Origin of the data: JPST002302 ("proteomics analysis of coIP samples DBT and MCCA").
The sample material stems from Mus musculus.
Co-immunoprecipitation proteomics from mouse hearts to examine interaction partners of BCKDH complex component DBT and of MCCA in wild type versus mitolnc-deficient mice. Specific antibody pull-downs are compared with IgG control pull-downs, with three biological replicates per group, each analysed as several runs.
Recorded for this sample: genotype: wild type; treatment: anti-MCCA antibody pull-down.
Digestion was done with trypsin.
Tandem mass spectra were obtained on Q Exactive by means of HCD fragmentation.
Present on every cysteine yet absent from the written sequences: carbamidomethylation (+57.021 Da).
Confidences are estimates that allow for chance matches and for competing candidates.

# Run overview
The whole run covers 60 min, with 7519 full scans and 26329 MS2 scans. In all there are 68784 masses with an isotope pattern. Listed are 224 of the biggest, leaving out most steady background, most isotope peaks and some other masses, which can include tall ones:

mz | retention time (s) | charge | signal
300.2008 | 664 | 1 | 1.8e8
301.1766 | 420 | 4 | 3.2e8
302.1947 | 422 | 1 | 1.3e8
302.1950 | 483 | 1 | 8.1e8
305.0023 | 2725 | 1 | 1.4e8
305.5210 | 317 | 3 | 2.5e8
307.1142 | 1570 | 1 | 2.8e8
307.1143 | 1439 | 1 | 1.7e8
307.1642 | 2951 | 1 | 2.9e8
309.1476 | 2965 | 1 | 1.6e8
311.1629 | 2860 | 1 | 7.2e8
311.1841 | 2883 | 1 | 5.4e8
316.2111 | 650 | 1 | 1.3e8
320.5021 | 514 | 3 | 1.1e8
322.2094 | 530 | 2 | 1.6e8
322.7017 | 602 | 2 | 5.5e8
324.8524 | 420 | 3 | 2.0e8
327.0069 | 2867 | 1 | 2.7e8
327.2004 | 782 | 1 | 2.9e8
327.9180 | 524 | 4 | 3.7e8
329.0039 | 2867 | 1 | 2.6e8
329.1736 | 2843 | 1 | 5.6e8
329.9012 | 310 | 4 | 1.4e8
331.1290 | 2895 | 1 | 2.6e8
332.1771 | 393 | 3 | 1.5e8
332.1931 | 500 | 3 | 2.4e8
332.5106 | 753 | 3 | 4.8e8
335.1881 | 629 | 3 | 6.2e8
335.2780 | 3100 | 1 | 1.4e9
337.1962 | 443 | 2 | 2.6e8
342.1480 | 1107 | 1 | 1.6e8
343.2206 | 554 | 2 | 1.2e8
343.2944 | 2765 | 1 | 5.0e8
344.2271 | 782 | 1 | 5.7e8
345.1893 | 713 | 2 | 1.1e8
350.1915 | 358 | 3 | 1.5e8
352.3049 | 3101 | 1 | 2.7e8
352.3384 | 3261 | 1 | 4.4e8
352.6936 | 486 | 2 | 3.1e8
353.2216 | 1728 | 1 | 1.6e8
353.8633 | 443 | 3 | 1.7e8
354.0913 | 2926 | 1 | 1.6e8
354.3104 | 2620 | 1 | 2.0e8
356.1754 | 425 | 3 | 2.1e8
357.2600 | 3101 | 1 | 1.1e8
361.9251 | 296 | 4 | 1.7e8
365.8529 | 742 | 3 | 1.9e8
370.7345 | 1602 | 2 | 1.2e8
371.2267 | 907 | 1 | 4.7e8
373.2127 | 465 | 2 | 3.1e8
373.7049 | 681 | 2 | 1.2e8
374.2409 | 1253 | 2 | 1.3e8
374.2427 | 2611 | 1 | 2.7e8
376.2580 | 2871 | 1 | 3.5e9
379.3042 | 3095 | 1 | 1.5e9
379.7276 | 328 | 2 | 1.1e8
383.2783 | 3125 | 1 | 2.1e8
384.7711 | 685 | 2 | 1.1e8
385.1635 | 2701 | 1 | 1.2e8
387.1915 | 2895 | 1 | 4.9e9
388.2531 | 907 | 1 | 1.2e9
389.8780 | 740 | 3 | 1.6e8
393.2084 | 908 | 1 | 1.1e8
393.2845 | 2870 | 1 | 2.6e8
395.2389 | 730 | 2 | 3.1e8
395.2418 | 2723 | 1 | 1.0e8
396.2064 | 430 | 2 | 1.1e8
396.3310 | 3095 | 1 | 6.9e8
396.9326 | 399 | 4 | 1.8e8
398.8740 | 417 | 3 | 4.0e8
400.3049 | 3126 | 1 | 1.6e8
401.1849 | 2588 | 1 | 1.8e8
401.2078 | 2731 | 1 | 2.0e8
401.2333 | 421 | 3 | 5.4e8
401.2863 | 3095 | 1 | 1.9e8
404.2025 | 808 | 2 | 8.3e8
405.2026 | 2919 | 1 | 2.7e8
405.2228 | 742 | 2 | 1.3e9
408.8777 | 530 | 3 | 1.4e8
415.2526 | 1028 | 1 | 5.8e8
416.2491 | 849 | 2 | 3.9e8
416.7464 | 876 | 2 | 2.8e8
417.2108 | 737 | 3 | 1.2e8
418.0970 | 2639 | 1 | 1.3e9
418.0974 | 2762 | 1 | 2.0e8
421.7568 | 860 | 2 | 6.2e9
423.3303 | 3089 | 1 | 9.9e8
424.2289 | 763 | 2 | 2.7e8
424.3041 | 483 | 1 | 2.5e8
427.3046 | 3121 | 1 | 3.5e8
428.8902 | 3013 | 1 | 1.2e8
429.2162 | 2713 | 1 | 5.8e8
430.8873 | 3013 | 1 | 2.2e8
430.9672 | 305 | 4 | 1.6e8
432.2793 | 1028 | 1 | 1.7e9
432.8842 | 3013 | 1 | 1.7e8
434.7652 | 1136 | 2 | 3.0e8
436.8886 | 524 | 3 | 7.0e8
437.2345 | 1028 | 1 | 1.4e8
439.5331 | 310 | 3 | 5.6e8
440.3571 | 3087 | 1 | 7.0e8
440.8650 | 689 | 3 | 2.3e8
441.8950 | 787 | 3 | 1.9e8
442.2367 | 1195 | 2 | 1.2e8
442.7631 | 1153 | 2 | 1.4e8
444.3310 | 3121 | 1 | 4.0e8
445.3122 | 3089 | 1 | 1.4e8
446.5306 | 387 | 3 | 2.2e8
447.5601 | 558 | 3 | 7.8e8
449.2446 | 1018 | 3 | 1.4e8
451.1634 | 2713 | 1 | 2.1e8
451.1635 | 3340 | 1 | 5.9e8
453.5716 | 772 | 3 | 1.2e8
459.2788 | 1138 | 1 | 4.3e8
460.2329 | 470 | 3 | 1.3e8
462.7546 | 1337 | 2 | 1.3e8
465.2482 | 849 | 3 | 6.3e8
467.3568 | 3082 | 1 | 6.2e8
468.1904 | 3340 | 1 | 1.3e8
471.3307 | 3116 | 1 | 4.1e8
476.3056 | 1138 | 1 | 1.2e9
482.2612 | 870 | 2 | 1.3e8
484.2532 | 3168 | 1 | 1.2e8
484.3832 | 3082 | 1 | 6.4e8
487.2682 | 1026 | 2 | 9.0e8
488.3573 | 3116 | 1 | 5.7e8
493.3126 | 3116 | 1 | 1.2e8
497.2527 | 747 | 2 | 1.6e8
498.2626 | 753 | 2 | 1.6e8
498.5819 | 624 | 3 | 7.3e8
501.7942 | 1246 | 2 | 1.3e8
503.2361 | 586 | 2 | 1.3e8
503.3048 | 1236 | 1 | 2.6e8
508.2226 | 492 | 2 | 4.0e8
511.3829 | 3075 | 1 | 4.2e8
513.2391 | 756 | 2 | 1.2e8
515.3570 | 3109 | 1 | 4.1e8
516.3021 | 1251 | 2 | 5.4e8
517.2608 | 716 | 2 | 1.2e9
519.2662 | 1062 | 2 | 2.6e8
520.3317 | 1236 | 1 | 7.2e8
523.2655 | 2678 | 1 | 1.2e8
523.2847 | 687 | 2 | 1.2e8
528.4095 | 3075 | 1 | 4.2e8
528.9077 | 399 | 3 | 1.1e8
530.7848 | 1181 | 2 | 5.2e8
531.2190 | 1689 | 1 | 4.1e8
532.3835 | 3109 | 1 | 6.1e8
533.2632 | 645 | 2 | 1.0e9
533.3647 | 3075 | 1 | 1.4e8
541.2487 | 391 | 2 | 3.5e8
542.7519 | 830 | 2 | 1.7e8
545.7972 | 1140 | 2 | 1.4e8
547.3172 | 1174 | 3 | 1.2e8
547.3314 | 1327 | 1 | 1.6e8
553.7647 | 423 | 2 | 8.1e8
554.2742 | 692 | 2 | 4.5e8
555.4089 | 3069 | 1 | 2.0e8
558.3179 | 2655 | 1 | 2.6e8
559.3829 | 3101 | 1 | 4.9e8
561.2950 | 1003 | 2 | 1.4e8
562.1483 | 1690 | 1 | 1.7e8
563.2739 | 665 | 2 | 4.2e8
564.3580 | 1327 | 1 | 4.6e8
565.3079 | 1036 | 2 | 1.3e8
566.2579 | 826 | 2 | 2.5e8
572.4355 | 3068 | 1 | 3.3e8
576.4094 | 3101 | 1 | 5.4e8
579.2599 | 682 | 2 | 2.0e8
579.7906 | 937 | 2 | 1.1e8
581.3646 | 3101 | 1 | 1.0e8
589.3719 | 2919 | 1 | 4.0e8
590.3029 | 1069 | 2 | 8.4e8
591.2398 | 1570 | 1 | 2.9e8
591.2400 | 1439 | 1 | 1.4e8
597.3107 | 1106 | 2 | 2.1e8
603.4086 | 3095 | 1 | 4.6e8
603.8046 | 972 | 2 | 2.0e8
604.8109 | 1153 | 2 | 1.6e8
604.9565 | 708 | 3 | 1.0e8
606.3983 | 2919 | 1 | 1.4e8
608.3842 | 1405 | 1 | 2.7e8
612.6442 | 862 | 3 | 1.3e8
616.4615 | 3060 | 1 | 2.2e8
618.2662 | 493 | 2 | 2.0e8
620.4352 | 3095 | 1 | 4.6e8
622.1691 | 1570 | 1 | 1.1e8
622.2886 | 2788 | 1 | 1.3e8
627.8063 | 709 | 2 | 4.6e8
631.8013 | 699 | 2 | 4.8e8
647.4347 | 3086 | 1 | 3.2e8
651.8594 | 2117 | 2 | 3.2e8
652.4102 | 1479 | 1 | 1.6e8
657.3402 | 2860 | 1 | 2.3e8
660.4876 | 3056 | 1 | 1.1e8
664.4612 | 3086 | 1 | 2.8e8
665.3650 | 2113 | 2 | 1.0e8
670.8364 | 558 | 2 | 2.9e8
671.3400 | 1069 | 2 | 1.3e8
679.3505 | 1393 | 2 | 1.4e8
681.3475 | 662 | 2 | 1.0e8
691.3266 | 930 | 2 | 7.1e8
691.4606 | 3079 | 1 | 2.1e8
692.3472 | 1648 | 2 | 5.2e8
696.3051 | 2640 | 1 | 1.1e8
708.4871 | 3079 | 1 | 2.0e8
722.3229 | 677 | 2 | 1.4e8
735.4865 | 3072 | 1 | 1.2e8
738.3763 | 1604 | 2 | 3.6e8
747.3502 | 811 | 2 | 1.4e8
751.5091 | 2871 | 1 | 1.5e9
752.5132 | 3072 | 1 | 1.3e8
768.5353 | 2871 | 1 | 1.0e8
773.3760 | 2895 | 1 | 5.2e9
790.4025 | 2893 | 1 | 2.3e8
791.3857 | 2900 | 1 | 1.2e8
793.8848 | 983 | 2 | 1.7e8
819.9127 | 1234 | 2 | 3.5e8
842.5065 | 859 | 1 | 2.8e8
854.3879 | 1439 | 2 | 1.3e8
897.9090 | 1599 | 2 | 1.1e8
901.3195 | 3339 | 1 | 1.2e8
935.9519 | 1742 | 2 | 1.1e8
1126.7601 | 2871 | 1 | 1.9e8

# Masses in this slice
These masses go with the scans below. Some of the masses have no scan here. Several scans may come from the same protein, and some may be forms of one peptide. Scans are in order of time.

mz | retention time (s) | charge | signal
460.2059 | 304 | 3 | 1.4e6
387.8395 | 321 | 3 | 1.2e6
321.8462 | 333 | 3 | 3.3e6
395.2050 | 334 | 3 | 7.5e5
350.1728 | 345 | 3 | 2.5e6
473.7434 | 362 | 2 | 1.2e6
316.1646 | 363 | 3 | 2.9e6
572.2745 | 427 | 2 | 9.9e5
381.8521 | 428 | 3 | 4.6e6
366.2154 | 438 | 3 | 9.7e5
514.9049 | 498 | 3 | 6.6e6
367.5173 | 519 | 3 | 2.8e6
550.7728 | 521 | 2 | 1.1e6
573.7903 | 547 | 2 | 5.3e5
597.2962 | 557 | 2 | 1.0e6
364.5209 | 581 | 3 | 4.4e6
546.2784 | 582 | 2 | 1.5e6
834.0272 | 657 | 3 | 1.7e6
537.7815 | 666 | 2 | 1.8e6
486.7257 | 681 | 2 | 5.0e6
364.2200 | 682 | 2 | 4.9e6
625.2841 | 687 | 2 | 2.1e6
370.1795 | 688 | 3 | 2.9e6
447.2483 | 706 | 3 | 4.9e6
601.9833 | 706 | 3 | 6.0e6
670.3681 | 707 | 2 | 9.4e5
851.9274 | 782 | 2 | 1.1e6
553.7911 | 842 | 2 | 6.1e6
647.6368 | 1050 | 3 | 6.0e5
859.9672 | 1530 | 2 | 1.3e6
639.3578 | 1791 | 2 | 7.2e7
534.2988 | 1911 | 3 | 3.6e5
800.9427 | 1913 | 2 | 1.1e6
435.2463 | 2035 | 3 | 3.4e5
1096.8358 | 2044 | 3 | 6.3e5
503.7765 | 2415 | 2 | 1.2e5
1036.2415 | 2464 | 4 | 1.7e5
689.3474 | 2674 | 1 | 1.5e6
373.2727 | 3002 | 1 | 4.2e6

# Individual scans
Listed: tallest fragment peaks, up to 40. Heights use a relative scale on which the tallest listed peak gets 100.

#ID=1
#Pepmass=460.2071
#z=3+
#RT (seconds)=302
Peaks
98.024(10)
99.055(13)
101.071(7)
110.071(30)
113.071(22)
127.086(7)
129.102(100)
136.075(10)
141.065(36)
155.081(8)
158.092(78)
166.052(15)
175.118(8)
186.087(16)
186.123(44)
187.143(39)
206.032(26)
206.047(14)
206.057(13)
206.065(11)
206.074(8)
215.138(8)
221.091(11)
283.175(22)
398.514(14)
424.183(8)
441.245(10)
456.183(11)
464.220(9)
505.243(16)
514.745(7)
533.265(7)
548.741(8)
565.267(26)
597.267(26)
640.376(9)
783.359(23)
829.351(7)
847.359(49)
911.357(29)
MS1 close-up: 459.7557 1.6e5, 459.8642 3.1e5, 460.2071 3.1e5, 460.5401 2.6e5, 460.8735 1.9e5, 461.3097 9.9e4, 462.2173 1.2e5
Top candidate: NAPGKPM[Oxidation]REDTM[Oxidation] - probable, 90%
From: Dystrophin (Dmd, P11531)
Fragment ions: 158.092 = a2, 847.359 = y7-CH4SO, 911.357 = y7, 565.267 = y10-CH4SO²⁺, 597.267 = y10²⁺, 283.175 = int PGK, 186.087 = b2, 166.052 = y1, 398.514 = y10³⁺, 456.183 = y7²⁺, 548.741 = y9²⁺, 424.183 = y7-CH4SO²⁺

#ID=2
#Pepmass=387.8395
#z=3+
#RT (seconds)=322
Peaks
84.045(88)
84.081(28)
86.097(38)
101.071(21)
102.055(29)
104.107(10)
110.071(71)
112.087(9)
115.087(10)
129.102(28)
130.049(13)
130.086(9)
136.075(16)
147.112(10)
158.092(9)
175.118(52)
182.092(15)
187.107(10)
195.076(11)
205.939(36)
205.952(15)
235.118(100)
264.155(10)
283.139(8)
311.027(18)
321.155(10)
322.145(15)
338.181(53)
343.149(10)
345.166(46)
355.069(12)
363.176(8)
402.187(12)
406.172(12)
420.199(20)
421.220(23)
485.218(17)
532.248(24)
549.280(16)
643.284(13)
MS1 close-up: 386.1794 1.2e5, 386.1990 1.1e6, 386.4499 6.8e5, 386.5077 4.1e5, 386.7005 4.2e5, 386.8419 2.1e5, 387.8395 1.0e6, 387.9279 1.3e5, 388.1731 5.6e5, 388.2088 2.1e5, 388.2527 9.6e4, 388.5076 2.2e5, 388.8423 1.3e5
Top candidate: HPQGEQM[Oxidation]YR - confident, 99%
From: Plectin (Plec, Q9QXS1)
Fragment ions: 235.118 = b2, 84.045 = imm. E-H2O, 110.071 = imm. H, 338.181 = y2, 175.118 = y1, 345.166 = b3-H2O, 102.055 = imm. E, 421.220 = y3-CH4SO, 101.071 = imm. Q, 420.199 = b4, 485.218 = y3, 549.280 = y4-CH4SO, 136.075 = imm. Y, 182.092 = b3²⁺, 402.187 = b4-H2O, 321.155 = y2-NH3, 112.087 = imm. R-NH3, 158.092 = y1-NH3, 363.176 = b3, 283.139 = int PQG

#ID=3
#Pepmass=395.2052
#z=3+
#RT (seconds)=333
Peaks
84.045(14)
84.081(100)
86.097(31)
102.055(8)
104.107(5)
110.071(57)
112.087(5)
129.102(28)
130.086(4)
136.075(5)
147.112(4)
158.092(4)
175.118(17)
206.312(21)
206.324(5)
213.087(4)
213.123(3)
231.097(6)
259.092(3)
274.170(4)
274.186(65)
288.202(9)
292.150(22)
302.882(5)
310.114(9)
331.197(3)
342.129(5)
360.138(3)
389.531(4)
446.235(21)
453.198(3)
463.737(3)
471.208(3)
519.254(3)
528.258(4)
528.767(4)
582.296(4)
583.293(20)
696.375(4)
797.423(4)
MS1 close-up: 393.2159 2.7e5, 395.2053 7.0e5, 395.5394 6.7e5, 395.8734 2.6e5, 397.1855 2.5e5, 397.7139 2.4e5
Top candidate: KEETIHGDVR - confident, 99%
From: Xin actin-binding repeat-containing protein 2 (Xirp2, Q4U4S6)
Fragment ions: 84.081 = imm. K-NH3, 274.186 = y2, 110.071 = imm. H, 86.097 = imm. L/I, 292.150 = y5²⁺, 446.235 = y4, 583.293 = y5, 175.118 = y1, 84.045 = imm. E-H2O, 310.114 = int HGD, 102.055 = imm. E, 231.097 = int ET, 112.087 = imm. R-NH3, 342.129 = int EET-H2O, 158.092 = y1-NH3, 528.258 = y9²⁺, 213.087 = int ET-H2O, 389.531 = precursor-NH3³⁺, 696.375 = y6, 797.423 = y7, 463.737 = y8²⁺, 519.254 = y9-H2O²⁺, 360.138 = int EET, 259.092 = int EE, 471.208 = b4-NH3

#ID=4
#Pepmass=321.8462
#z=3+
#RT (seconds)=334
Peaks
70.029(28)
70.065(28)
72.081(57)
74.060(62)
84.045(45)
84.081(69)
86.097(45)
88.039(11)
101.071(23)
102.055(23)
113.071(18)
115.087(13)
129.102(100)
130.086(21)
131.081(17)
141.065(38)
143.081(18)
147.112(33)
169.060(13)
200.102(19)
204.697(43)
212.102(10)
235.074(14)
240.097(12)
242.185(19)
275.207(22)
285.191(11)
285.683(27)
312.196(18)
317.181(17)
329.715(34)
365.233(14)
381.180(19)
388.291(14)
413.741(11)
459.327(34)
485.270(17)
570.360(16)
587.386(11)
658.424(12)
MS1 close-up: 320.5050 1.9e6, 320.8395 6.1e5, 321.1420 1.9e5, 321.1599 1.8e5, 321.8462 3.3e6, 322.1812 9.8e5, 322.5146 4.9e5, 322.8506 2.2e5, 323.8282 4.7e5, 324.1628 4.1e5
Top candidate: M[Oxidation]SAAQALKK - confident, 99%
From: Plectin (Plec, Q9QXS1)
Fragment ions: 129.102 = y1-H2O, 84.081 = imm. K-NH3, 74.060 = y1²⁺, 86.097 = imm. L/I, 84.045 = imm. Q-NH3, 329.715 = y6²⁺, 459.327 = y4, 147.112 = y1, 285.683 = y5-NH3²⁺, 101.071 = imm. Q, 275.207 = y2, 130.086 = y1-NH3, 570.360 = y5-NH3, 388.291 = y3, 235.074 = b2, 365.233 = y7²⁺, 658.424 = y6, 587.386 = y5

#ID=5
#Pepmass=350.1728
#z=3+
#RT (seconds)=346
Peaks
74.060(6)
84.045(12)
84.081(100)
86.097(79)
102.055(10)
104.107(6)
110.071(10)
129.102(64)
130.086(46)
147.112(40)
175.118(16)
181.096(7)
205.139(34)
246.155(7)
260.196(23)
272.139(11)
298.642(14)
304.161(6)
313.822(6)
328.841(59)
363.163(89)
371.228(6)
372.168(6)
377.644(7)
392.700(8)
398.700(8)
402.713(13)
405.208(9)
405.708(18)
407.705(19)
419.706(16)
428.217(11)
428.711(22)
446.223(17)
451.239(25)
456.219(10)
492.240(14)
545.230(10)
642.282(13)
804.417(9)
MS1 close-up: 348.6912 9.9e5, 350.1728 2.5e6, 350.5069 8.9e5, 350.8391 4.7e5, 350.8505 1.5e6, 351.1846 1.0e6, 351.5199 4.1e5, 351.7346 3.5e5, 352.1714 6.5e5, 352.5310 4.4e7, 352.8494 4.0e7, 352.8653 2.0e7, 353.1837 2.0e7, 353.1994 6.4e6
Top candidate: M[Oxidation]PSGRDELK - confident, 98%
From: Collagen alpha-1(VI) chain (Col6a1, Q04857)
Fragment ions: 84.081 = imm. K-NH3, 86.097 = imm. L/I, 129.102 = y1-H2O, 328.841 = precursor-CH4SO³⁺, 130.086 = y1-NH3, 147.112 = y1, 451.239 = y8²⁺, 260.196 = y2, 402.713 = y7²⁺, 642.282 = int PSGRDE, 84.045 = imm. E-H2O, 102.055 = imm. E, 804.417 = y7, 181.096 = b2-CH4SO, 371.228 = y3-H2O, 74.060 = y1²⁺

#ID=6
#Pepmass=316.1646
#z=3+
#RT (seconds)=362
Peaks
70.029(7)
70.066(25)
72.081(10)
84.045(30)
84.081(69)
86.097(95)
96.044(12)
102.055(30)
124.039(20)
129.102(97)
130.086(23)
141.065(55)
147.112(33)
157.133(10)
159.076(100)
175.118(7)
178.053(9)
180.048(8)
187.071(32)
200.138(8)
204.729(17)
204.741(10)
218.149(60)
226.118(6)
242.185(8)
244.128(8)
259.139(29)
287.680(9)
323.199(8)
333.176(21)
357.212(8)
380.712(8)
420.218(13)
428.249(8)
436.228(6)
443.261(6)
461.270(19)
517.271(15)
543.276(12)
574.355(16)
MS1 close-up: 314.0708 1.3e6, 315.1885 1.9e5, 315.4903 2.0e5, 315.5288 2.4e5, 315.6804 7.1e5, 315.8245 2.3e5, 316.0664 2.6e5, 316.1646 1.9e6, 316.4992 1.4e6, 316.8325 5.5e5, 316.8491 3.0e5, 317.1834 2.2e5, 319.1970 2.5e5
Top candidate: GEN[Deamidated]ALKDAK - confident, 99%
From: Keratin, type II cytoskeletal 1 (KRT1, P04264, Homo sapiens) (or a close relative), a common contaminant
Fragment ions: 159.076 = a2, 129.102 = y1-H2O, 86.097 = imm. L/I, 84.081 = imm. K-NH3, 218.149 = y2, 147.112 = y1, 187.071 = b2, 102.055 = imm. E, 84.045 = imm. E-H2O, 130.086 = y1-NH3, 333.176 = y3, 461.270 = y4, 574.355 = y5, 287.680 = y5²⁺, 244.128 = int KD, 200.138 = y2-H2O, 323.199 = y6²⁺, 357.212 = int LKD, 428.249 = int N[Deamidated]ALK, 242.185 = int LK, 380.712 = y7²⁺, 443.261 = y4-H2O, 436.228 = y8-H2O²⁺

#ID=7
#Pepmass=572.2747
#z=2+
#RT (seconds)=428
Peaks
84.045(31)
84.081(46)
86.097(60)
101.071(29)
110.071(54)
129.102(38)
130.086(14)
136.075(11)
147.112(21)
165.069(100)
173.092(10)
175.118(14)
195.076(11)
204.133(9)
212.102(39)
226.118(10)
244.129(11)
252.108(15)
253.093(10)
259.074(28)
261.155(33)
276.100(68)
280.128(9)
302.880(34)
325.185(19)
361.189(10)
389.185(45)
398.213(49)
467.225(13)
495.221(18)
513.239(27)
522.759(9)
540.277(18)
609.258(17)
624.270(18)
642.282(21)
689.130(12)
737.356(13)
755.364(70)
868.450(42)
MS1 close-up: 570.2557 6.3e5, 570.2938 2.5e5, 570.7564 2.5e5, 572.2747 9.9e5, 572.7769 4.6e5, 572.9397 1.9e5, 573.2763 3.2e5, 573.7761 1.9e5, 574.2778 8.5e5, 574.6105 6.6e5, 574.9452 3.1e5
Top candidate: M[Oxidation]QILEDHNK - confident, 99%
From: Dystrophin (Dmd, P11531) (or a close relative)
Fragment ions: 755.364 = y6, 276.100 = b2, 86.097 = imm. L/I, 110.071 = imm. H, 398.213 = y3, 84.081 = imm. K-NH3, 389.185 = b3, 868.450 = y7, 212.102 = b2-CH4SO, 129.102 = y1-H2O, 261.155 = y2, 84.045 = imm. E-H2O, 101.071 = imm. Q, 259.074 = b2-NH3, 513.239 = y4, 642.282 = y5, 147.112 = y1, 325.185 = b3-CH4SO, 624.270 = y5-H2O, 540.277 = precursor-CH4SO²⁺, 495.221 = int LEDH, 252.108 = int HN, 130.086 = y1-NH3, 737.356 = y6-H2O, 244.129 = y2-NH3, 361.189 = a3, 253.093 = int DH

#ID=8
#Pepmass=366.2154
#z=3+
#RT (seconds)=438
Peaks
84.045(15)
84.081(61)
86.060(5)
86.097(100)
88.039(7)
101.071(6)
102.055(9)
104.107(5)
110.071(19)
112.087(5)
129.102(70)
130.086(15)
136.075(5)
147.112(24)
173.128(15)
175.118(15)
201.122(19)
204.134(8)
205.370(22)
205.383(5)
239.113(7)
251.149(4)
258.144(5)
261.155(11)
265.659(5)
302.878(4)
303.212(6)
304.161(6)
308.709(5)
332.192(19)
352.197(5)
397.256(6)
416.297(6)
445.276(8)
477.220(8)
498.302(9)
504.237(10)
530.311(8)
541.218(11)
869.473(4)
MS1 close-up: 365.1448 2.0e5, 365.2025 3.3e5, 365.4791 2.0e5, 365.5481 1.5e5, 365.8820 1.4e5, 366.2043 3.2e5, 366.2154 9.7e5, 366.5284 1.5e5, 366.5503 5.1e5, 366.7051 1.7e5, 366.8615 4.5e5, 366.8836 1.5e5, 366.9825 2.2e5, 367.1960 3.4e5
Top candidate: VKEEITHIK - confident, 99%
From: Xin actin-binding repeat-containing protein 2 (Xirp2, Q4U4S6)
Fragment ions: 86.097 = imm. L/I, 129.102 = y1-H2O, 84.081 = imm. K-NH3, 147.112 = y1, 110.071 = imm. H, 130.086 = y1-NH3, 84.045 = imm. E-H2O, 498.302 = y4, 102.055 = imm. E, 397.256 = y3, 352.197 = int ITH, 869.473 = y7
Apparently also in the isolation window: M[Oxidation]GHAGAIIAGGK, 3+, precursor 366.86. Ions: 204.134 = y2, 261.155 = y3, 332.192 = y4, 445.276 = y5, 541.218 = b6

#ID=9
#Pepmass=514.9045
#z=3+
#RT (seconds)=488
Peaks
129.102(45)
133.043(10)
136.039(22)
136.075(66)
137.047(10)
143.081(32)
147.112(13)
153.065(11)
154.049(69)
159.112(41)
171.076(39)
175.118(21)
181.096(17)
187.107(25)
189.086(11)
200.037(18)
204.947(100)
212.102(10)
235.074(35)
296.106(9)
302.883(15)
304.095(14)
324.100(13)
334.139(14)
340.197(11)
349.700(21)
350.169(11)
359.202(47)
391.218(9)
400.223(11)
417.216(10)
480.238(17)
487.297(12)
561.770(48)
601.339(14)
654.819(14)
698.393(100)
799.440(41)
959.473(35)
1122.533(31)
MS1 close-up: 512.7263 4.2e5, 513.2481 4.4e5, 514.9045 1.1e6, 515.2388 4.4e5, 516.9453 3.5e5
Top candidate: SM[Oxidation]SVYCTPNKPSR - confident, 99%
From: Sarcoplasmic/endoplasmic reticulum calcium ATPase 2 (Atp2a2, O55143)
Fragment ions: 698.393 = y6, 136.075 = imm. Y, 561.770 = y9²⁺, 359.202 = y3, 799.440 = y7, 159.112 = int SV-CO, 171.076 = b2-CH4SO, 959.473 = y8, 235.074 = b2, 1122.533 = y9, 187.107 = int SV, 175.118 = y1, 349.700 = y6²⁺, 480.238 = y8²⁺, 654.819 = y11²⁺, 304.095 = b3-H2O, 601.339 = y5, 324.100 = int YC, 487.297 = y4, 340.197 = int PNK, 400.223 = y7²⁺, 350.169 = int SVY, 212.102 = int PN, 133.043 = imm. C(cam), 391.218 = y7-H2O²⁺, 296.106 = int YC-CO

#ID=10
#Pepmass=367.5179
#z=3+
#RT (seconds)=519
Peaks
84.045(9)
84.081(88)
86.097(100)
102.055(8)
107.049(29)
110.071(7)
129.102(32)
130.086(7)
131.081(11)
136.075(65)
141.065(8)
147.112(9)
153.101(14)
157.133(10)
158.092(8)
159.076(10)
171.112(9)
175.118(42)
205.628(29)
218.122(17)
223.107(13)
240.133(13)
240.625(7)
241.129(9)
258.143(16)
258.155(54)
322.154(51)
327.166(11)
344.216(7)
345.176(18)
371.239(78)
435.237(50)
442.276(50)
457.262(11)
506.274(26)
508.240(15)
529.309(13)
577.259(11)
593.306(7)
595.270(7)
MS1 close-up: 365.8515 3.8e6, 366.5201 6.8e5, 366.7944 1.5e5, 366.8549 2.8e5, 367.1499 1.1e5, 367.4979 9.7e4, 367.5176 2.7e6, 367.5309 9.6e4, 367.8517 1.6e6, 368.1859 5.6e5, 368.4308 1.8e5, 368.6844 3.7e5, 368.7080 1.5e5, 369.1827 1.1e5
Top candidate: KESYSALM[Oxidation]R - confident, 99%
From: Plectin (Plec, Q9QXS1)
Fragment ions: 86.097 = imm. L/I, 84.081 = imm. K-NH3, 371.239 = y3-CH4SO, 136.075 = imm. Y, 258.155 = y2-CH4SO, 322.154 = y2, 435.237 = y3, 442.276 = y4-CH4SO, 175.118 = y1, 506.274 = y4, 345.176 = b3, 218.122 = y3²⁺, 258.143 = b2, 508.240 = b4, 529.309 = y5-CH4SO, 240.133 = b2-H2O, 131.081 = int SA-CO, 327.166 = b3-H2O, 577.259 = b5-H2O, 159.076 = int SA, 84.045 = imm. E-H2O, 141.065 = int SA-H2O, 102.055 = imm. E, 158.092 = y1-NH3, 593.306 = y5, 595.270 = b5

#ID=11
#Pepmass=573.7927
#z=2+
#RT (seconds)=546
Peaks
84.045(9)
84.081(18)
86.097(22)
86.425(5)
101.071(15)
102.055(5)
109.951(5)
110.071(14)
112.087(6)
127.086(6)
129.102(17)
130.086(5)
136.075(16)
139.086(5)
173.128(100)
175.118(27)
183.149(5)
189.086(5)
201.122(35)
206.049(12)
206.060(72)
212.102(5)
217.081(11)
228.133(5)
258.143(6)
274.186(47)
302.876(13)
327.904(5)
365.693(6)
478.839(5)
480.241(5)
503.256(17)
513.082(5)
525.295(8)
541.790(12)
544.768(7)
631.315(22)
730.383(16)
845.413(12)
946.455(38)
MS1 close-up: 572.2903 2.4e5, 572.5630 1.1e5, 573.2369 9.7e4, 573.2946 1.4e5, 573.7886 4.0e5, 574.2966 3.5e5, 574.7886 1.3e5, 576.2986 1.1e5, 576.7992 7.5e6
Top candidate: TVTDVQGGDVR - confident, 99%
From: Xin actin-binding repeat-containing protein 2 (Xirp2, Q4U4S6)
Fragment ions: 173.128 = a2, 274.186 = y2, 946.455 = y9, 201.122 = b2, 175.118 = y1, 631.315 = y6, 503.256 = y5, 730.383 = y7, 101.071 = imm. Q, 845.413 = y8, 217.081 = int TD, 84.045 = imm. Q-NH3, 112.087 = imm. R-NH3, 365.693 = y7²⁺, 228.133 = int VQ, 189.086 = int TD-CO

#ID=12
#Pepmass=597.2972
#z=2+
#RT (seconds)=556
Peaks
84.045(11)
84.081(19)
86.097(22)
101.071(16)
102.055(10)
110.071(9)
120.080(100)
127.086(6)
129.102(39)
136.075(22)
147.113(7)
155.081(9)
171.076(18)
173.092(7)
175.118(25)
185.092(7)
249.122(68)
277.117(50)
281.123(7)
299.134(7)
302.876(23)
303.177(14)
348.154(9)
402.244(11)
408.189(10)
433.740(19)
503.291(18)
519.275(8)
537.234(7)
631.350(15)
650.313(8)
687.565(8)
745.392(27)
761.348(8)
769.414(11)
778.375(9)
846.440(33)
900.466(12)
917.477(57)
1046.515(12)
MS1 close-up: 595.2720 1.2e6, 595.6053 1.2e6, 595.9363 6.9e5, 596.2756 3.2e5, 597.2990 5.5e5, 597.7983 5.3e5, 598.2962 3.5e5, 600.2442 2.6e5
Top candidate: FEATNQTVQR - confident, 99%
From: Xin actin-binding repeat-containing protein 2 (Xirp2, Q4U4S6)
Fragment ions: 120.080 = imm. F, 249.122 = a2, 917.477 = y8, 277.117 = b2, 846.440 = y7, 745.392 = y6, 175.118 = y1, 503.291 = y4, 101.071 = imm. Q, 631.350 = y5, 303.177 = y2, 1046.515 = y9, 84.045 = imm. E-H2O, 402.244 = y3, 102.055 = imm. E, 348.154 = b3, 155.081 = int AT-H2O, 173.092 = int AT

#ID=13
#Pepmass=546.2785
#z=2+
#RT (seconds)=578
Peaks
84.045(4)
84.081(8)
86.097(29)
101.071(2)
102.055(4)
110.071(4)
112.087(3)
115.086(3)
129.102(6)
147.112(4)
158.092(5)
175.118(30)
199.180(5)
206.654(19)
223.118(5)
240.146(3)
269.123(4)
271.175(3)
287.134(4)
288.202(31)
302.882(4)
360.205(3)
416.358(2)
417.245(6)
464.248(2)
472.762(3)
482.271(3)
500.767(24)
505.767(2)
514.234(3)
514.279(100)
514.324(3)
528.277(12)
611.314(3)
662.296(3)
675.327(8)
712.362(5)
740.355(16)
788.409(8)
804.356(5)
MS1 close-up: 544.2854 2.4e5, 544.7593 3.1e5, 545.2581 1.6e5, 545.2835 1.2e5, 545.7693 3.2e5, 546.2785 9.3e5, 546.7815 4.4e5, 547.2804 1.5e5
Top candidate: M[Oxidation]RIEEEIR - confident, 99%
From: Plectin (Plec, Q9QXS1)
Fragment ions: 514.279 = precursor-CH4SO²⁺, 288.202 = y2, 175.118 = y1, 86.097 = imm. L/I, 740.355 = b6-CH4SO, 528.277 = y4-H2O, 675.327 = y5, 788.409 = y6, 417.245 = y3, 158.092 = y1-NH3, 804.356 = b6, 102.055 = imm. E, 84.045 = imm. E-H2O, 482.271 = b4-CH4SO, 271.175 = y2-NH3, 611.314 = b5-CH4SO, 112.087 = imm. R-NH3, 472.762 = y7²⁺, 240.146 = b2-CH4SO, 464.248 = y7-NH3²⁺

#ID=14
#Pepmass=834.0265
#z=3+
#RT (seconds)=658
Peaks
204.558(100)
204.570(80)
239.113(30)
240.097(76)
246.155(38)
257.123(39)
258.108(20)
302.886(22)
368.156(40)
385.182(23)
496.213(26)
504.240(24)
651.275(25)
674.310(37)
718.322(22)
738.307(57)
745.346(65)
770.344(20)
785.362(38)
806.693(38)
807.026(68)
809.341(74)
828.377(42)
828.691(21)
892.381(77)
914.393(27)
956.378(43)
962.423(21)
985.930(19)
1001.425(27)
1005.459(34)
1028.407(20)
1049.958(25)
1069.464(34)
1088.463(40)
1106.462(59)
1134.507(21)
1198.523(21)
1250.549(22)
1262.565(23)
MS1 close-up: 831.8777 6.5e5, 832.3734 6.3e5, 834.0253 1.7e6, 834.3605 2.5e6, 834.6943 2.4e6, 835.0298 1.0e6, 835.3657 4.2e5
Top candidate: QQQQMEQEKQELM[Dioxidation]ASM[Oxidation]EEAR - unlikely, 35%
From: Plectin (Plec, Q9QXS1), if the peptide is right
Fragment ions: 240.097 = b2-NH3, 809.341 = y7, 745.346 = y7-CH4SO, 738.307 = y6, 368.156 = b3-NH3, 257.123 = b2, 246.155 = y2, 674.310 = y6-CH4SO, 239.113 = b2-H2O, 496.213 = b4-NH3, 651.275 = y5, 504.240 = y4, 385.182 = b3

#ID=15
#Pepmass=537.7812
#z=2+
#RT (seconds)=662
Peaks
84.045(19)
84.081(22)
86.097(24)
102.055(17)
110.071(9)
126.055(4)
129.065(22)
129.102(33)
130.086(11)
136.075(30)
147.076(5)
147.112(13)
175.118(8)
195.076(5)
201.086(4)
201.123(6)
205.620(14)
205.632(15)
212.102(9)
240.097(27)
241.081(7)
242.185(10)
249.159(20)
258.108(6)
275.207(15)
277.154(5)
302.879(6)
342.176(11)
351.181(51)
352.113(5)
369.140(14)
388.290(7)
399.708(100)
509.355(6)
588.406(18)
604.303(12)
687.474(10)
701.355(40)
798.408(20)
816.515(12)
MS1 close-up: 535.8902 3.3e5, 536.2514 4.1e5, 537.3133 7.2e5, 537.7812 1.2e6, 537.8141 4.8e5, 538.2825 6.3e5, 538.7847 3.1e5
Top candidate: LYPPGTSPSR - probable, 90%
From: non-specific serine/threonine protein kinase (Obscn, E9QQ96)
Fragment ions: 399.708 = y8²⁺, 351.181 = y7²⁺, 701.355 = y7, 136.075 = imm. Y, 86.097 = imm. L/I, 798.408 = y8, 249.159 = a2, 604.303 = y6, 342.176 = y3-NH3, 175.118 = y1, 277.154 = b2

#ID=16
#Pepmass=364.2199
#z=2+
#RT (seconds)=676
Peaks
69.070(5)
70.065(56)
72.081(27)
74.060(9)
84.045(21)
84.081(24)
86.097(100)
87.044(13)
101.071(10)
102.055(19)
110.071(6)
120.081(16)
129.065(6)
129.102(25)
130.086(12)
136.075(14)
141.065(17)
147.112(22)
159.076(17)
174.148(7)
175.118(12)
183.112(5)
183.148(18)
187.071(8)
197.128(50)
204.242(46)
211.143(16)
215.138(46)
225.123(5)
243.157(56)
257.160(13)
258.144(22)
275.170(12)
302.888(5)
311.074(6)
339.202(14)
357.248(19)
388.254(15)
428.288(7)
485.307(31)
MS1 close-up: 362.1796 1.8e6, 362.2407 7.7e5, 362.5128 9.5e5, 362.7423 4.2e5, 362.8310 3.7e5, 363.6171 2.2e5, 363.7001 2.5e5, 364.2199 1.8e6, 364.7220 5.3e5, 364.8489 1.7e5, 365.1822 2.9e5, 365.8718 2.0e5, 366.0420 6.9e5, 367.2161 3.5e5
Top candidate: GEIAPLK - probable, 95%
From: Dystrophin (Dmd, P11531)
Fragment ions: 86.097 = imm. L/I, 70.065 = imm. P, 129.102 = y1-H2O, 84.081 = imm. K-NH3, 147.112 = y1, 84.045 = imm. E-H2O, 102.055 = imm. E, 357.248 = y3, 159.076 = a2, 130.086 = y1-NH3, 187.071 = b2, 428.288 = y4

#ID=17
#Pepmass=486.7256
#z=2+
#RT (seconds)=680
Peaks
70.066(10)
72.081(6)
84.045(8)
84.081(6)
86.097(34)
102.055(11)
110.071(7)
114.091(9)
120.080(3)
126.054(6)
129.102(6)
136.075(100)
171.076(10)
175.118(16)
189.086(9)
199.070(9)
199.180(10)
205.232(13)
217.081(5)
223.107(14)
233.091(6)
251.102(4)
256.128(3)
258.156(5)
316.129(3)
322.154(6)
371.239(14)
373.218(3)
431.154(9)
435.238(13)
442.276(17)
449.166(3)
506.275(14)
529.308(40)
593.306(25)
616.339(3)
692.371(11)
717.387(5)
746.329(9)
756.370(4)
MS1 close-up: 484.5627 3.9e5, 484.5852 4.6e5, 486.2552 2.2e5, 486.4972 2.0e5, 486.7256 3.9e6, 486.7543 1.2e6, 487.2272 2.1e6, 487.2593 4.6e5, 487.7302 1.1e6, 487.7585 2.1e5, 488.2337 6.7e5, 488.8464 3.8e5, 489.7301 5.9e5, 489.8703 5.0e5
Against scan 10, this peptide measures about 128.10 Da lighter. Recurring here: scan 10's y1, y2, y3, y4 and y5. Moved by the same mass: that scan's b3 to 217.081 (b2 here).
Top candidate: ESYSALM[Oxidation]R - confident, 99%
From: Plectin (Plec, Q9QXS1)
Fragment ions: 136.075 = imm. Y, 529.308 = y5-CH4SO, 86.097 = imm. L/I, 593.306 = y5, 442.276 = y4-CH4SO, 175.118 = y1, 506.275 = y4, 223.107 = int SY-CO, 371.239 = y3-CH4SO, 435.238 = y3, 692.371 = y6-CH4SO, 102.055 = a1, 189.086 = a2, 199.070 = b2-H2O, 84.045 = imm. E-H2O, 233.091 = int SY-H2O, 322.154 = y2, 258.156 = y2-CH4SO, 217.081 = b2, 251.102 = int SY, 756.370 = y6, 449.166 = b4-H2O

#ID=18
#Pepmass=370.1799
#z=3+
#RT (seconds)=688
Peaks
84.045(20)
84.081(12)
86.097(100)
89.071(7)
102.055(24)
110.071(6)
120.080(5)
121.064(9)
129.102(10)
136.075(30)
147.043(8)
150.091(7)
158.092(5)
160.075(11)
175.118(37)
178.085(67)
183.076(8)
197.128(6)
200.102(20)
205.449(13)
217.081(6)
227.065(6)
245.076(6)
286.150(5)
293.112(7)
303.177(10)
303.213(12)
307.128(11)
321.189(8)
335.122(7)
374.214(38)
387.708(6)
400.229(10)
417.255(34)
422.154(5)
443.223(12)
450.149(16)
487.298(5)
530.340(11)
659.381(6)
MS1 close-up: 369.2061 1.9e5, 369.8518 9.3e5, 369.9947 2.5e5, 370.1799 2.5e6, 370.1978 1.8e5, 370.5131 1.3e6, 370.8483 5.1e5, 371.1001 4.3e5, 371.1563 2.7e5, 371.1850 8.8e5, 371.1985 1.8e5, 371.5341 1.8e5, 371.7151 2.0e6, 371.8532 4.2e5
Top candidate: [Acetyl]-YEDEINKR - probable, 85%
From: Keratin, type II cytoskeletal 1 (KRT1, P04264, Homo sapiens) (or a close relative), a common contaminant
Fragment ions: 86.097 = imm. L/I, 178.085 = a1, 175.118 = y1, 417.255 = y3, 136.075 = imm. Y, 102.055 = imm. E, 84.045 = imm. E-H2O, 450.149 = b3, 443.223 = y7-H2O²⁺, 84.081 = imm. K-NH3, 303.213 = y2, 530.340 = y4, 307.128 = a2, 400.229 = y3-NH3, 321.189 = y5-H2O²⁺, 335.122 = b2, 245.076 = int ED, 387.708 = y6²⁺, 227.065 = int ED-H2O, 659.381 = y5, 217.081 = int ED-CO, 422.154 = a3, 158.092 = y1-NH3

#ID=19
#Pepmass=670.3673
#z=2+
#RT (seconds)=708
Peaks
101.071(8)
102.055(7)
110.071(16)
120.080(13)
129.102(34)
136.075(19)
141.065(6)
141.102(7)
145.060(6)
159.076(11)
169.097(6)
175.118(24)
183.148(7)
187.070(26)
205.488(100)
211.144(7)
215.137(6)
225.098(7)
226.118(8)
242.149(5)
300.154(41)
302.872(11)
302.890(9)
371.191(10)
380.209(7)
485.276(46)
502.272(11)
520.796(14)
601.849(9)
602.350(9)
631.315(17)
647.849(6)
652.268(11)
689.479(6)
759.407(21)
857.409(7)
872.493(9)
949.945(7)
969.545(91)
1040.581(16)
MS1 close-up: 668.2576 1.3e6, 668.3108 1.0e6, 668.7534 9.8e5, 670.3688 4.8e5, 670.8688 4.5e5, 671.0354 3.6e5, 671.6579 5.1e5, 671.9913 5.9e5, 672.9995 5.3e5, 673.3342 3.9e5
Compared with scan 16, the neutral mass is about 612.29 Da heavier. The peaks in common include scan 16's b2. Moved by the same mass: scan 16's y1 to 759.407 (y6 here), y3 to 969.545 (y8 here), y4 to 1040.581 (y9 here).
Top candidate: GEIAPLKENVNR - confident, 99%
From: Dystrophin (Dmd, P11531)
Fragment ions: 969.545 = y8, 485.276 = y8²⁺, 300.154 = b3, 187.070 = b2, 175.118 = y1, 759.407 = y6, 631.315 = y5, 1040.581 = y9, 520.796 = y9²⁺, 159.076 = a2, 502.272 = y4, 371.191 = b4, 872.493 = y7, 211.144 = int PL, 380.209 = y6²⁺, 102.055 = imm. E, 183.148 = int PL-CO, 141.102 = int AP-CO, 169.097 = int AP

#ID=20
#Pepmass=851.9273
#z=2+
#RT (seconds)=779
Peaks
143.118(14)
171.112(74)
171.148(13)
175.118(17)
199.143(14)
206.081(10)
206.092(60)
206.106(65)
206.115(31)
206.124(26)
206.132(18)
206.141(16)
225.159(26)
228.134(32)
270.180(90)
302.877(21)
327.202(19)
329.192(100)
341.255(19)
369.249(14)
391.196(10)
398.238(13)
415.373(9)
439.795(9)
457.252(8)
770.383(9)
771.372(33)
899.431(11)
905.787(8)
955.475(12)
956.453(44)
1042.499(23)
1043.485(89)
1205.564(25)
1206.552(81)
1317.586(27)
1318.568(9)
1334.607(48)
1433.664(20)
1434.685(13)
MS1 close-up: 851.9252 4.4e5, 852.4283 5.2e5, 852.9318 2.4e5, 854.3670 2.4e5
Top candidate: VAVVQYSGQGQQ[Deamidated]QPGR - possible, 45%; or VAVVQYSGQGQ[Deamidated]QQPGR - possible, 40%; or VAVVQYSGQ[Deamidated]GQQQPGR - unlikely, 10%
From: Collagen alpha-1(VI) chain (Col6a1, Q04857)
Fragment ions, assuming the first: 329.192 = y3, 270.180 = b3, 1043.485 = y10, 1206.552 = y11, 171.112 = b2, 1334.607 = y12, 956.453 = y9, 771.372 = y7, 228.134 = int VQ, 1317.586 = y12-NH3, 1433.664 = y13, 341.255 = a4, 327.202 = int VVQ, 175.118 = y1, 199.143 = int VV, 369.249 = b4, 143.118 = a2, 171.148 = int VV-CO, 398.238 = int AVVQ, 899.431 = y8, 391.196 = int VQY, 457.252 = y4

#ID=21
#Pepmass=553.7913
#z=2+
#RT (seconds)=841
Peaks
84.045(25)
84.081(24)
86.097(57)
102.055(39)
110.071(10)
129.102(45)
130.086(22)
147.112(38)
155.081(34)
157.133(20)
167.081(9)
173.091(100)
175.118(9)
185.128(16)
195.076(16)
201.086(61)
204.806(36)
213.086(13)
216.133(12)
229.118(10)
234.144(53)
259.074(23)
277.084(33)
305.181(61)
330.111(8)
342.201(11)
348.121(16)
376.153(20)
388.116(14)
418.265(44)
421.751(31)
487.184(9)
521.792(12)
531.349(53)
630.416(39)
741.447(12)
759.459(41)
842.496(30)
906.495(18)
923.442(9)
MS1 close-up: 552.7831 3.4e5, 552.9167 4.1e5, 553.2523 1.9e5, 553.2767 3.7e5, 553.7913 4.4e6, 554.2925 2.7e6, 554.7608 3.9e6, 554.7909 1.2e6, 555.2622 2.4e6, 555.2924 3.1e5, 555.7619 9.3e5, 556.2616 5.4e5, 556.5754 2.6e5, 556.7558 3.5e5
Top candidate: AEM[Oxidation]EVLLASK - confident, 99%
From: Plectin (Plec, Q9QXS1)
Fragment ions: 173.091 = a2, 305.181 = y3, 201.086 = b2, 86.097 = imm. L/I, 234.144 = y2, 531.349 = y5, 129.102 = y1-H2O, 418.265 = y4, 759.459 = y7, 102.055 = imm. E, 630.416 = y6, 147.112 = y1, 277.084 = int EM[Oxidation], 842.496 = y8-CH4SO, 84.045 = imm. E-H2O, 84.081 = imm. K-NH3, 259.074 = int EM[Oxidation]-H2O, 130.086 = y1-NH3, 157.133 = int LA-CO, 376.153 = int M[Oxidation]EV, 906.495 = y8, 185.128 = int LA, 348.121 = b3, 521.792 = precursor-CH4SO²⁺, 216.133 = y2-H2O, 741.447 = y7-H2O, 342.201 = int EVL, 229.118 = int EV, 330.111 = b3-H2O

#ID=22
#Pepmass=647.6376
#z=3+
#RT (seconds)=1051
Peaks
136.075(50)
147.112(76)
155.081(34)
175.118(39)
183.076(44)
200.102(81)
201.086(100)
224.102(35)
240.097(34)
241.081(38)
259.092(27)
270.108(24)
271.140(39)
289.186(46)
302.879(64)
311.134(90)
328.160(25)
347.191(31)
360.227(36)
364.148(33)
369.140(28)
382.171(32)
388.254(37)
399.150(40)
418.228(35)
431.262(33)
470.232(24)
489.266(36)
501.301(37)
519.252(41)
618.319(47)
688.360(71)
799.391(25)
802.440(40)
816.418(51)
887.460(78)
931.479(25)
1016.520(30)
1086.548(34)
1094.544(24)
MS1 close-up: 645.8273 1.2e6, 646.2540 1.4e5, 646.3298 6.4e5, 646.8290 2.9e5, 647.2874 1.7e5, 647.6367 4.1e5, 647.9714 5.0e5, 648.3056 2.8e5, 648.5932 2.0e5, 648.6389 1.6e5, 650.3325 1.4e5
Top candidate: [Gln->pyro-Glu]-QSAEEQAQAQAQAQAAAEK - confident, 99%
From: Plectin (Plec, Q9QXS1)
Fragment ions: 887.460 = y9, 147.112 = y1, 688.360 = y7, 816.418 = y8, 399.150 = b4, 271.140 = int AQA, 489.266 = y5, 418.228 = y4, 1086.548 = y11, 347.191 = y3, 799.391 = y8-NH3, 328.160 = int QAQ, 270.108 = b3

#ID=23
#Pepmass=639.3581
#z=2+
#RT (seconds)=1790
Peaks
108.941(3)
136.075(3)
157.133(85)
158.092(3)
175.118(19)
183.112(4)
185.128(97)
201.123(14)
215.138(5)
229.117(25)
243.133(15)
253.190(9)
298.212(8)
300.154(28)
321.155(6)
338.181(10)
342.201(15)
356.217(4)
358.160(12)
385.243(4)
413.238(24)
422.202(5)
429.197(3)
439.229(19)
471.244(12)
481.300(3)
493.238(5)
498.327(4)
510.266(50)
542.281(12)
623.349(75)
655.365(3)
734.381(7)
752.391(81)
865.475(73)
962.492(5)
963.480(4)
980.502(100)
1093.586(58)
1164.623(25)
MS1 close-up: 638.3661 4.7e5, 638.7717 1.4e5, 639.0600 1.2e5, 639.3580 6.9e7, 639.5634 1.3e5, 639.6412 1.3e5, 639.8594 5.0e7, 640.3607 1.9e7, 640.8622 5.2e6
Top candidate: LALDIEIATYR - possible, 50%; or LALDLEIATYR - possible, 50%
From: Keratin, type II cytoskeletal 1 (KRT1, P04264, Homo sapiens) (or a close relative), a common contaminant
Fragment ions, assuming the first: 980.502 = y8, 185.128 = b2, 157.133 = a2, 752.391 = y6, 623.349 = y5, 865.475 = y7, 1093.586 = y9, 510.266 = y4, 300.154 = int ALD, 229.117 = int LD, 1164.623 = y10, 413.238 = b4, 439.229 = y3, 175.118 = y1, 243.133 = int IE, 342.201 = int LDI, 201.123 = int LD-CO, 358.160 = int DIE, 471.244 = int LDIE, 338.181 = y2, 298.212 = b3, 734.381 = y6-H2O, 321.155 = y2-NH3, 962.492 = y8-H2O, 422.202 = y3-NH3, 215.138 = int IE-CO, 493.238 = y4-NH3, 356.217 = int IEI, 385.243 = a4, 963.480 = y8-NH3, 655.365 = b6, 136.075 = imm. Y, 158.092 = y1-NH3

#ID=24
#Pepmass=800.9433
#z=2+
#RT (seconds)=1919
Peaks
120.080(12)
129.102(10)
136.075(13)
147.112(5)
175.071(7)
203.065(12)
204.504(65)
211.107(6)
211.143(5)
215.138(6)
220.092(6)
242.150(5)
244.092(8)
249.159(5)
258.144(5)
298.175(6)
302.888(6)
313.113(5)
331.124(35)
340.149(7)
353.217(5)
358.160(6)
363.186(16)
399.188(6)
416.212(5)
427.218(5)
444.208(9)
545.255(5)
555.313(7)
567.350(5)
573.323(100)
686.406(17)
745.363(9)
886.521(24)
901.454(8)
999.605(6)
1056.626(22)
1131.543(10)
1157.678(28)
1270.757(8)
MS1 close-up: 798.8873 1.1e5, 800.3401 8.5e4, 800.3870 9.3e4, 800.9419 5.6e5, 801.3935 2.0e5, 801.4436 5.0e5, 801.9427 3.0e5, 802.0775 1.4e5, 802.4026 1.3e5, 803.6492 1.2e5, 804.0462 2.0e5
Top candidate: SDQLTGLSLLPLSEK - confident, 99%
From: Plectin (Plec, Q9QXS1)
Fragment ions: 573.323 = y5, 331.124 = b3, 1157.678 = y11, 886.521 = y8, 1056.626 = y10, 686.406 = y6, 363.186 = y3, 203.065 = b2, 129.102 = y1-H2O, 444.208 = b4, 1270.757 = y12, 244.092 = int DQ, 175.071 = a2, 555.313 = y5-H2O, 999.605 = y9, 298.175 = int PLS, 215.138 = int LT, 313.113 = b3-H2O, 258.144 = y2-H2O, 147.112 = y1, 427.218 = int PLSE, 211.143 = int LP, 416.212 = a4, 242.150 = int QL, 545.255 = b5

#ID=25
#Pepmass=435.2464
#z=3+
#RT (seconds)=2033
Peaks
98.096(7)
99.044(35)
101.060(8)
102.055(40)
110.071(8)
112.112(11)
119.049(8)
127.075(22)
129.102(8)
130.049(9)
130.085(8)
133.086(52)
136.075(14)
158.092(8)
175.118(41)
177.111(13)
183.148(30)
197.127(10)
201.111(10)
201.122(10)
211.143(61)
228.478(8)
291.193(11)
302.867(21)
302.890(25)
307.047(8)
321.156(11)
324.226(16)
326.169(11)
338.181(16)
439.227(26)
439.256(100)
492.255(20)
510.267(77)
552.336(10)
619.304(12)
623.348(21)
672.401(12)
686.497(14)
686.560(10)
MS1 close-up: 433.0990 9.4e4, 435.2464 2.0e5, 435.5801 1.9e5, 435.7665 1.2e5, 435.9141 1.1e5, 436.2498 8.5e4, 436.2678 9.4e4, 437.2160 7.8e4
Top candidate: [Delta:H(2)C(2)]-LALDLEIATYR - possible, 60%; or [Delta:H(2)C(2)]-LALDIEIATYR - unlikely, 30%
From: Keratin, type II cytoskeletal 1 (KRT1, P04264, Homo sapiens) (or a close relative), a common contaminant
Fragment ions, assuming the first: 439.256 = b4, 510.267 = y4, 211.143 = b2, 175.118 = y1, 102.055 = imm. E, 183.148 = a2, 439.227 = y3, 623.348 = y5, 492.255 = y4-H2O, 338.181 = y2, 324.226 = b3, 136.075 = imm. Y, 112.112 = a1, 321.156 = y2-NH3, 552.336 = b5, 158.092 = y1-NH3

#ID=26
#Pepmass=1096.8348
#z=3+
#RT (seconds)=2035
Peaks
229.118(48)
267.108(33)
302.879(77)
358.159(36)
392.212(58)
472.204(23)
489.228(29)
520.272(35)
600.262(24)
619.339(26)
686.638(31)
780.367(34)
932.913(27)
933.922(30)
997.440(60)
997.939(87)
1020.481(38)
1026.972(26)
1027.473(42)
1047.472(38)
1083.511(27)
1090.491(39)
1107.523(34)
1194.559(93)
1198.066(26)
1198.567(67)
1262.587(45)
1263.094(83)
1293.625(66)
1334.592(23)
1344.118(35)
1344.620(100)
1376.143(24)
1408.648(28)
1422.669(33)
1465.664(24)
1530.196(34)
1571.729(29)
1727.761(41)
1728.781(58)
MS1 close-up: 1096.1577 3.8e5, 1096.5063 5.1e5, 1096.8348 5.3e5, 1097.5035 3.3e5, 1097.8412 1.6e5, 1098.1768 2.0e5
Top candidate: ELM[Oxidation]WLNEKEEEEVGFDWSDRNTNMAAK picked at isotope +1 - unlikely, 30%
From: Plectin (Plec, Q9QXS1), if the peptide is right
Fragment ions: 997.939 = b16²⁺, 1293.625 = y11, 1090.491 = precursor-H2O³⁺, 1020.481 = y9, 1107.523 = y10, 1408.648 = y12

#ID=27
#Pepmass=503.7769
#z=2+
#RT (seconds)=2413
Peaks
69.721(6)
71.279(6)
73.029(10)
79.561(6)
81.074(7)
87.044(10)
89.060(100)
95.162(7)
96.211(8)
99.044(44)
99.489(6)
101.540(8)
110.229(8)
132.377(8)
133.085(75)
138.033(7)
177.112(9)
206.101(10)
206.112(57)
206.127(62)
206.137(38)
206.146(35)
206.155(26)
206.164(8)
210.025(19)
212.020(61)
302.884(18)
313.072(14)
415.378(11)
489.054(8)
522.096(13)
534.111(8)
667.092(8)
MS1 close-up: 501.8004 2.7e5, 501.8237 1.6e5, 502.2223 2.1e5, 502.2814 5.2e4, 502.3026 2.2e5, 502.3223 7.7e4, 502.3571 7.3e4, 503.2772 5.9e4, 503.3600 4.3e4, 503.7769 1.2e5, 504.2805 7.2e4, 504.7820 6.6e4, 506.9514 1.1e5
Top candidate: unidentified

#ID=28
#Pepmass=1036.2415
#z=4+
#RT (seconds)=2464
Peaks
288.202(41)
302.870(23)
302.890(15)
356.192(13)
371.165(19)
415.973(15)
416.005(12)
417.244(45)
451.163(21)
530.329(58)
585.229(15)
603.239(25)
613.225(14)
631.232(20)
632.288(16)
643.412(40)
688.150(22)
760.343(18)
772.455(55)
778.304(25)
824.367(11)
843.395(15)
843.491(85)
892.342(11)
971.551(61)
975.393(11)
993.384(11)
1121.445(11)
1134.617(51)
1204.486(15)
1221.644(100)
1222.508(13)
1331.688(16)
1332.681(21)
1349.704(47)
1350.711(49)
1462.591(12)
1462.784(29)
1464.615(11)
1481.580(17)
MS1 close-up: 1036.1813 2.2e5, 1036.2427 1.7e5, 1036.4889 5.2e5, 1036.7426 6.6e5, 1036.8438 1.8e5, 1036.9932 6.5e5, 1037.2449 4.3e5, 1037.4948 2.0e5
Top candidate: EAEDWFNTQTEELNQQVVSSSEQLQSYQAEIIELR - confident, 99%
Fragment ions: 1221.644 = y10, 843.491 = y7, 971.551 = y8, 530.329 = y4, 772.455 = y6, 1134.617 = y9, 1350.711 = y11 iso1, 1349.704 = y11, 417.244 = y3, 288.202 = y2, 643.412 = y5, 1462.784 = y12, 603.239 = a5, 778.304 = b6, 1332.681 = y11-NH3, 631.232 = b5, 371.165 = int NQQ, 1331.688 = y23²⁺, 1204.486 = b10-H2O, 613.225 = b5-H2O, 1222.508 = b10, 356.192 = int LNQ, 993.384 = b8, 1121.445 = b9, 892.342 = b7

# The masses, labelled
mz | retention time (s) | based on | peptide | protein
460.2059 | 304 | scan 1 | NAPGKPM[Oxidation]REDTM[Oxidation] | Dmd
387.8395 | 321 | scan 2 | HPQGEQM[Oxidation]YR | Plec
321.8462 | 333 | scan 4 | M[Oxidation]SAAQALKK | Plec
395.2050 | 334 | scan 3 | KEETIHGDVR | Xirp2
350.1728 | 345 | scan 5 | M[Oxidation]PSGRDELK | Col6a1
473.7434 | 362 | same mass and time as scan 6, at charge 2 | GEN[Deamidated]ALKDAK | KRT1 of Homo sapiens (or a close relative), a contaminant
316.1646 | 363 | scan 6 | GEN[Deamidated]ALKDAK | KRT1 of Homo sapiens (or a close relative), a contaminant
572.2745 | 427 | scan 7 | M[Oxidation]QILEDHNK | Dmd (or a close relative)
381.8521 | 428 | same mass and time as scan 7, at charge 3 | M[Oxidation]QILEDHNK | Dmd (or a close relative)
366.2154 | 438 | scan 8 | VKEEITHIK | Xirp2
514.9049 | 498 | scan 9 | SM[Oxidation]SVYCTPNKPSR | Atp2a2
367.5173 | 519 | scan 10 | KESYSALM[Oxidation]R | Plec
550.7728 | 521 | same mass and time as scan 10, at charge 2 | KESYSALM[Oxidation]R | Plec
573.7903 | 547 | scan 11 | TVTDVQGGDVR | Xirp2
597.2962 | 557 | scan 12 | FEATNQTVQR | Xirp2
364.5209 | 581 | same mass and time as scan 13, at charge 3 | M[Oxidation]RIEEEIR | Plec
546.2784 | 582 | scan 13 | M[Oxidation]RIEEEIR | Plec
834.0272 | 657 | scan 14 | QQQQMEQEKQELM[Dioxidation]ASM[Oxidation]EEAR (only a guess) | Plec, if the peptide is right
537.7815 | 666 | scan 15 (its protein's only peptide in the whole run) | LYPPGTSPSR | Obscn (rests on one peptide)
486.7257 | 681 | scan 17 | ESYSALM[Oxidation]R | Plec
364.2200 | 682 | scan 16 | GEIAPLK | Dmd
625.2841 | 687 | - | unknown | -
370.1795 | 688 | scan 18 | [Acetyl]-YEDEINKR | KRT1 of Homo sapiens (or a close relative), a contaminant
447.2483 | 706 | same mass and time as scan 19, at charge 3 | GEIAPLKENVNR | Dmd
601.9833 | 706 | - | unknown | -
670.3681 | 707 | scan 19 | GEIAPLKENVNR | Dmd
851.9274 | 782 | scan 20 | VAVVQYSGQGQQ[Deamidated]QPGR (site uncertain) | Col6a1
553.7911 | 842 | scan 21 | AEM[Oxidation]EVLLASK | Plec
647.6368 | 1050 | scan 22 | [Gln->pyro-Glu]-QSAEEQAQAQAQAQAAAEK | Plec
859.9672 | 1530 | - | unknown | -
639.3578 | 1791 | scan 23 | LALDIEIATYR (I or L uncertain) | KRT1 of Homo sapiens (or a close relative), a contaminant
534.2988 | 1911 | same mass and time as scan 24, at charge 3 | SDQLTGLSLLPLSEK | Plec
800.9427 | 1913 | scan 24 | SDQLTGLSLLPLSEK | Plec
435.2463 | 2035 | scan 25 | [Delta:H(2)C(2)]-LALDLEIATYR (I or L uncertain) | KRT1 of Homo sapiens (or a close relative), a contaminant
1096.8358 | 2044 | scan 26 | ELM[Oxidation]WLNEKEEEEVGFDWSDRNTNMAAK picked at isotope +1 (only a guess) | Plec, if the peptide is right
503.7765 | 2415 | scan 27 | unknown | -
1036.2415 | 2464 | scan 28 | EAEDWFNTQTEELNQQVVSSSEQLQSYQAEIIELR | -
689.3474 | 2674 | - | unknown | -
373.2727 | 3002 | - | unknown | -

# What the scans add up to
- Scans 1, 7, 16 and 19: 4 peptides of Dystrophin (Dmd, P11531). These scans cover residues 2976-2987, 3569-3577 and 3667-3678 of its 3678 residues. 1 of the peptides could also come from a close relative.
- Scans 2, 4, 10, 13, 17, 21, 22 and 24: 8 peptides of Plectin (Plec, Q9QXS1). These scans cover residues 612-620, 800-808, 1593-1600, 1907-1916, 2264-2282, 3345-3359 and 4512-4520 of its 4691 residues. Scans 14 and 26 may belong here too.
- Scans 3, 8, 11 and 12: 4 peptides of Xin actin-binding repeat-containing protein 2 (Xirp2, Q4U4S6). These scans cover residues 1035-1045, 1111-1120, 2748-2756 and 3051-3060 of its 3784 residues.
- Scans 5 and 20: 2 peptides of Collagen alpha-1(VI) chain (Col6a1, Q04857). These scans cover residues 105-113 and 870-885 of its 1025 residues.
- Scans 6, 18, 23 and 25: 4 peptides of Keratin, type II cytoskeletal 1 (KRT1, P04264, Homo sapiens), a common contaminant. These scans cover residues 270-277, 433-441 and 473-483 of its 644 residues. 3 of the peptides could also come from a close relative.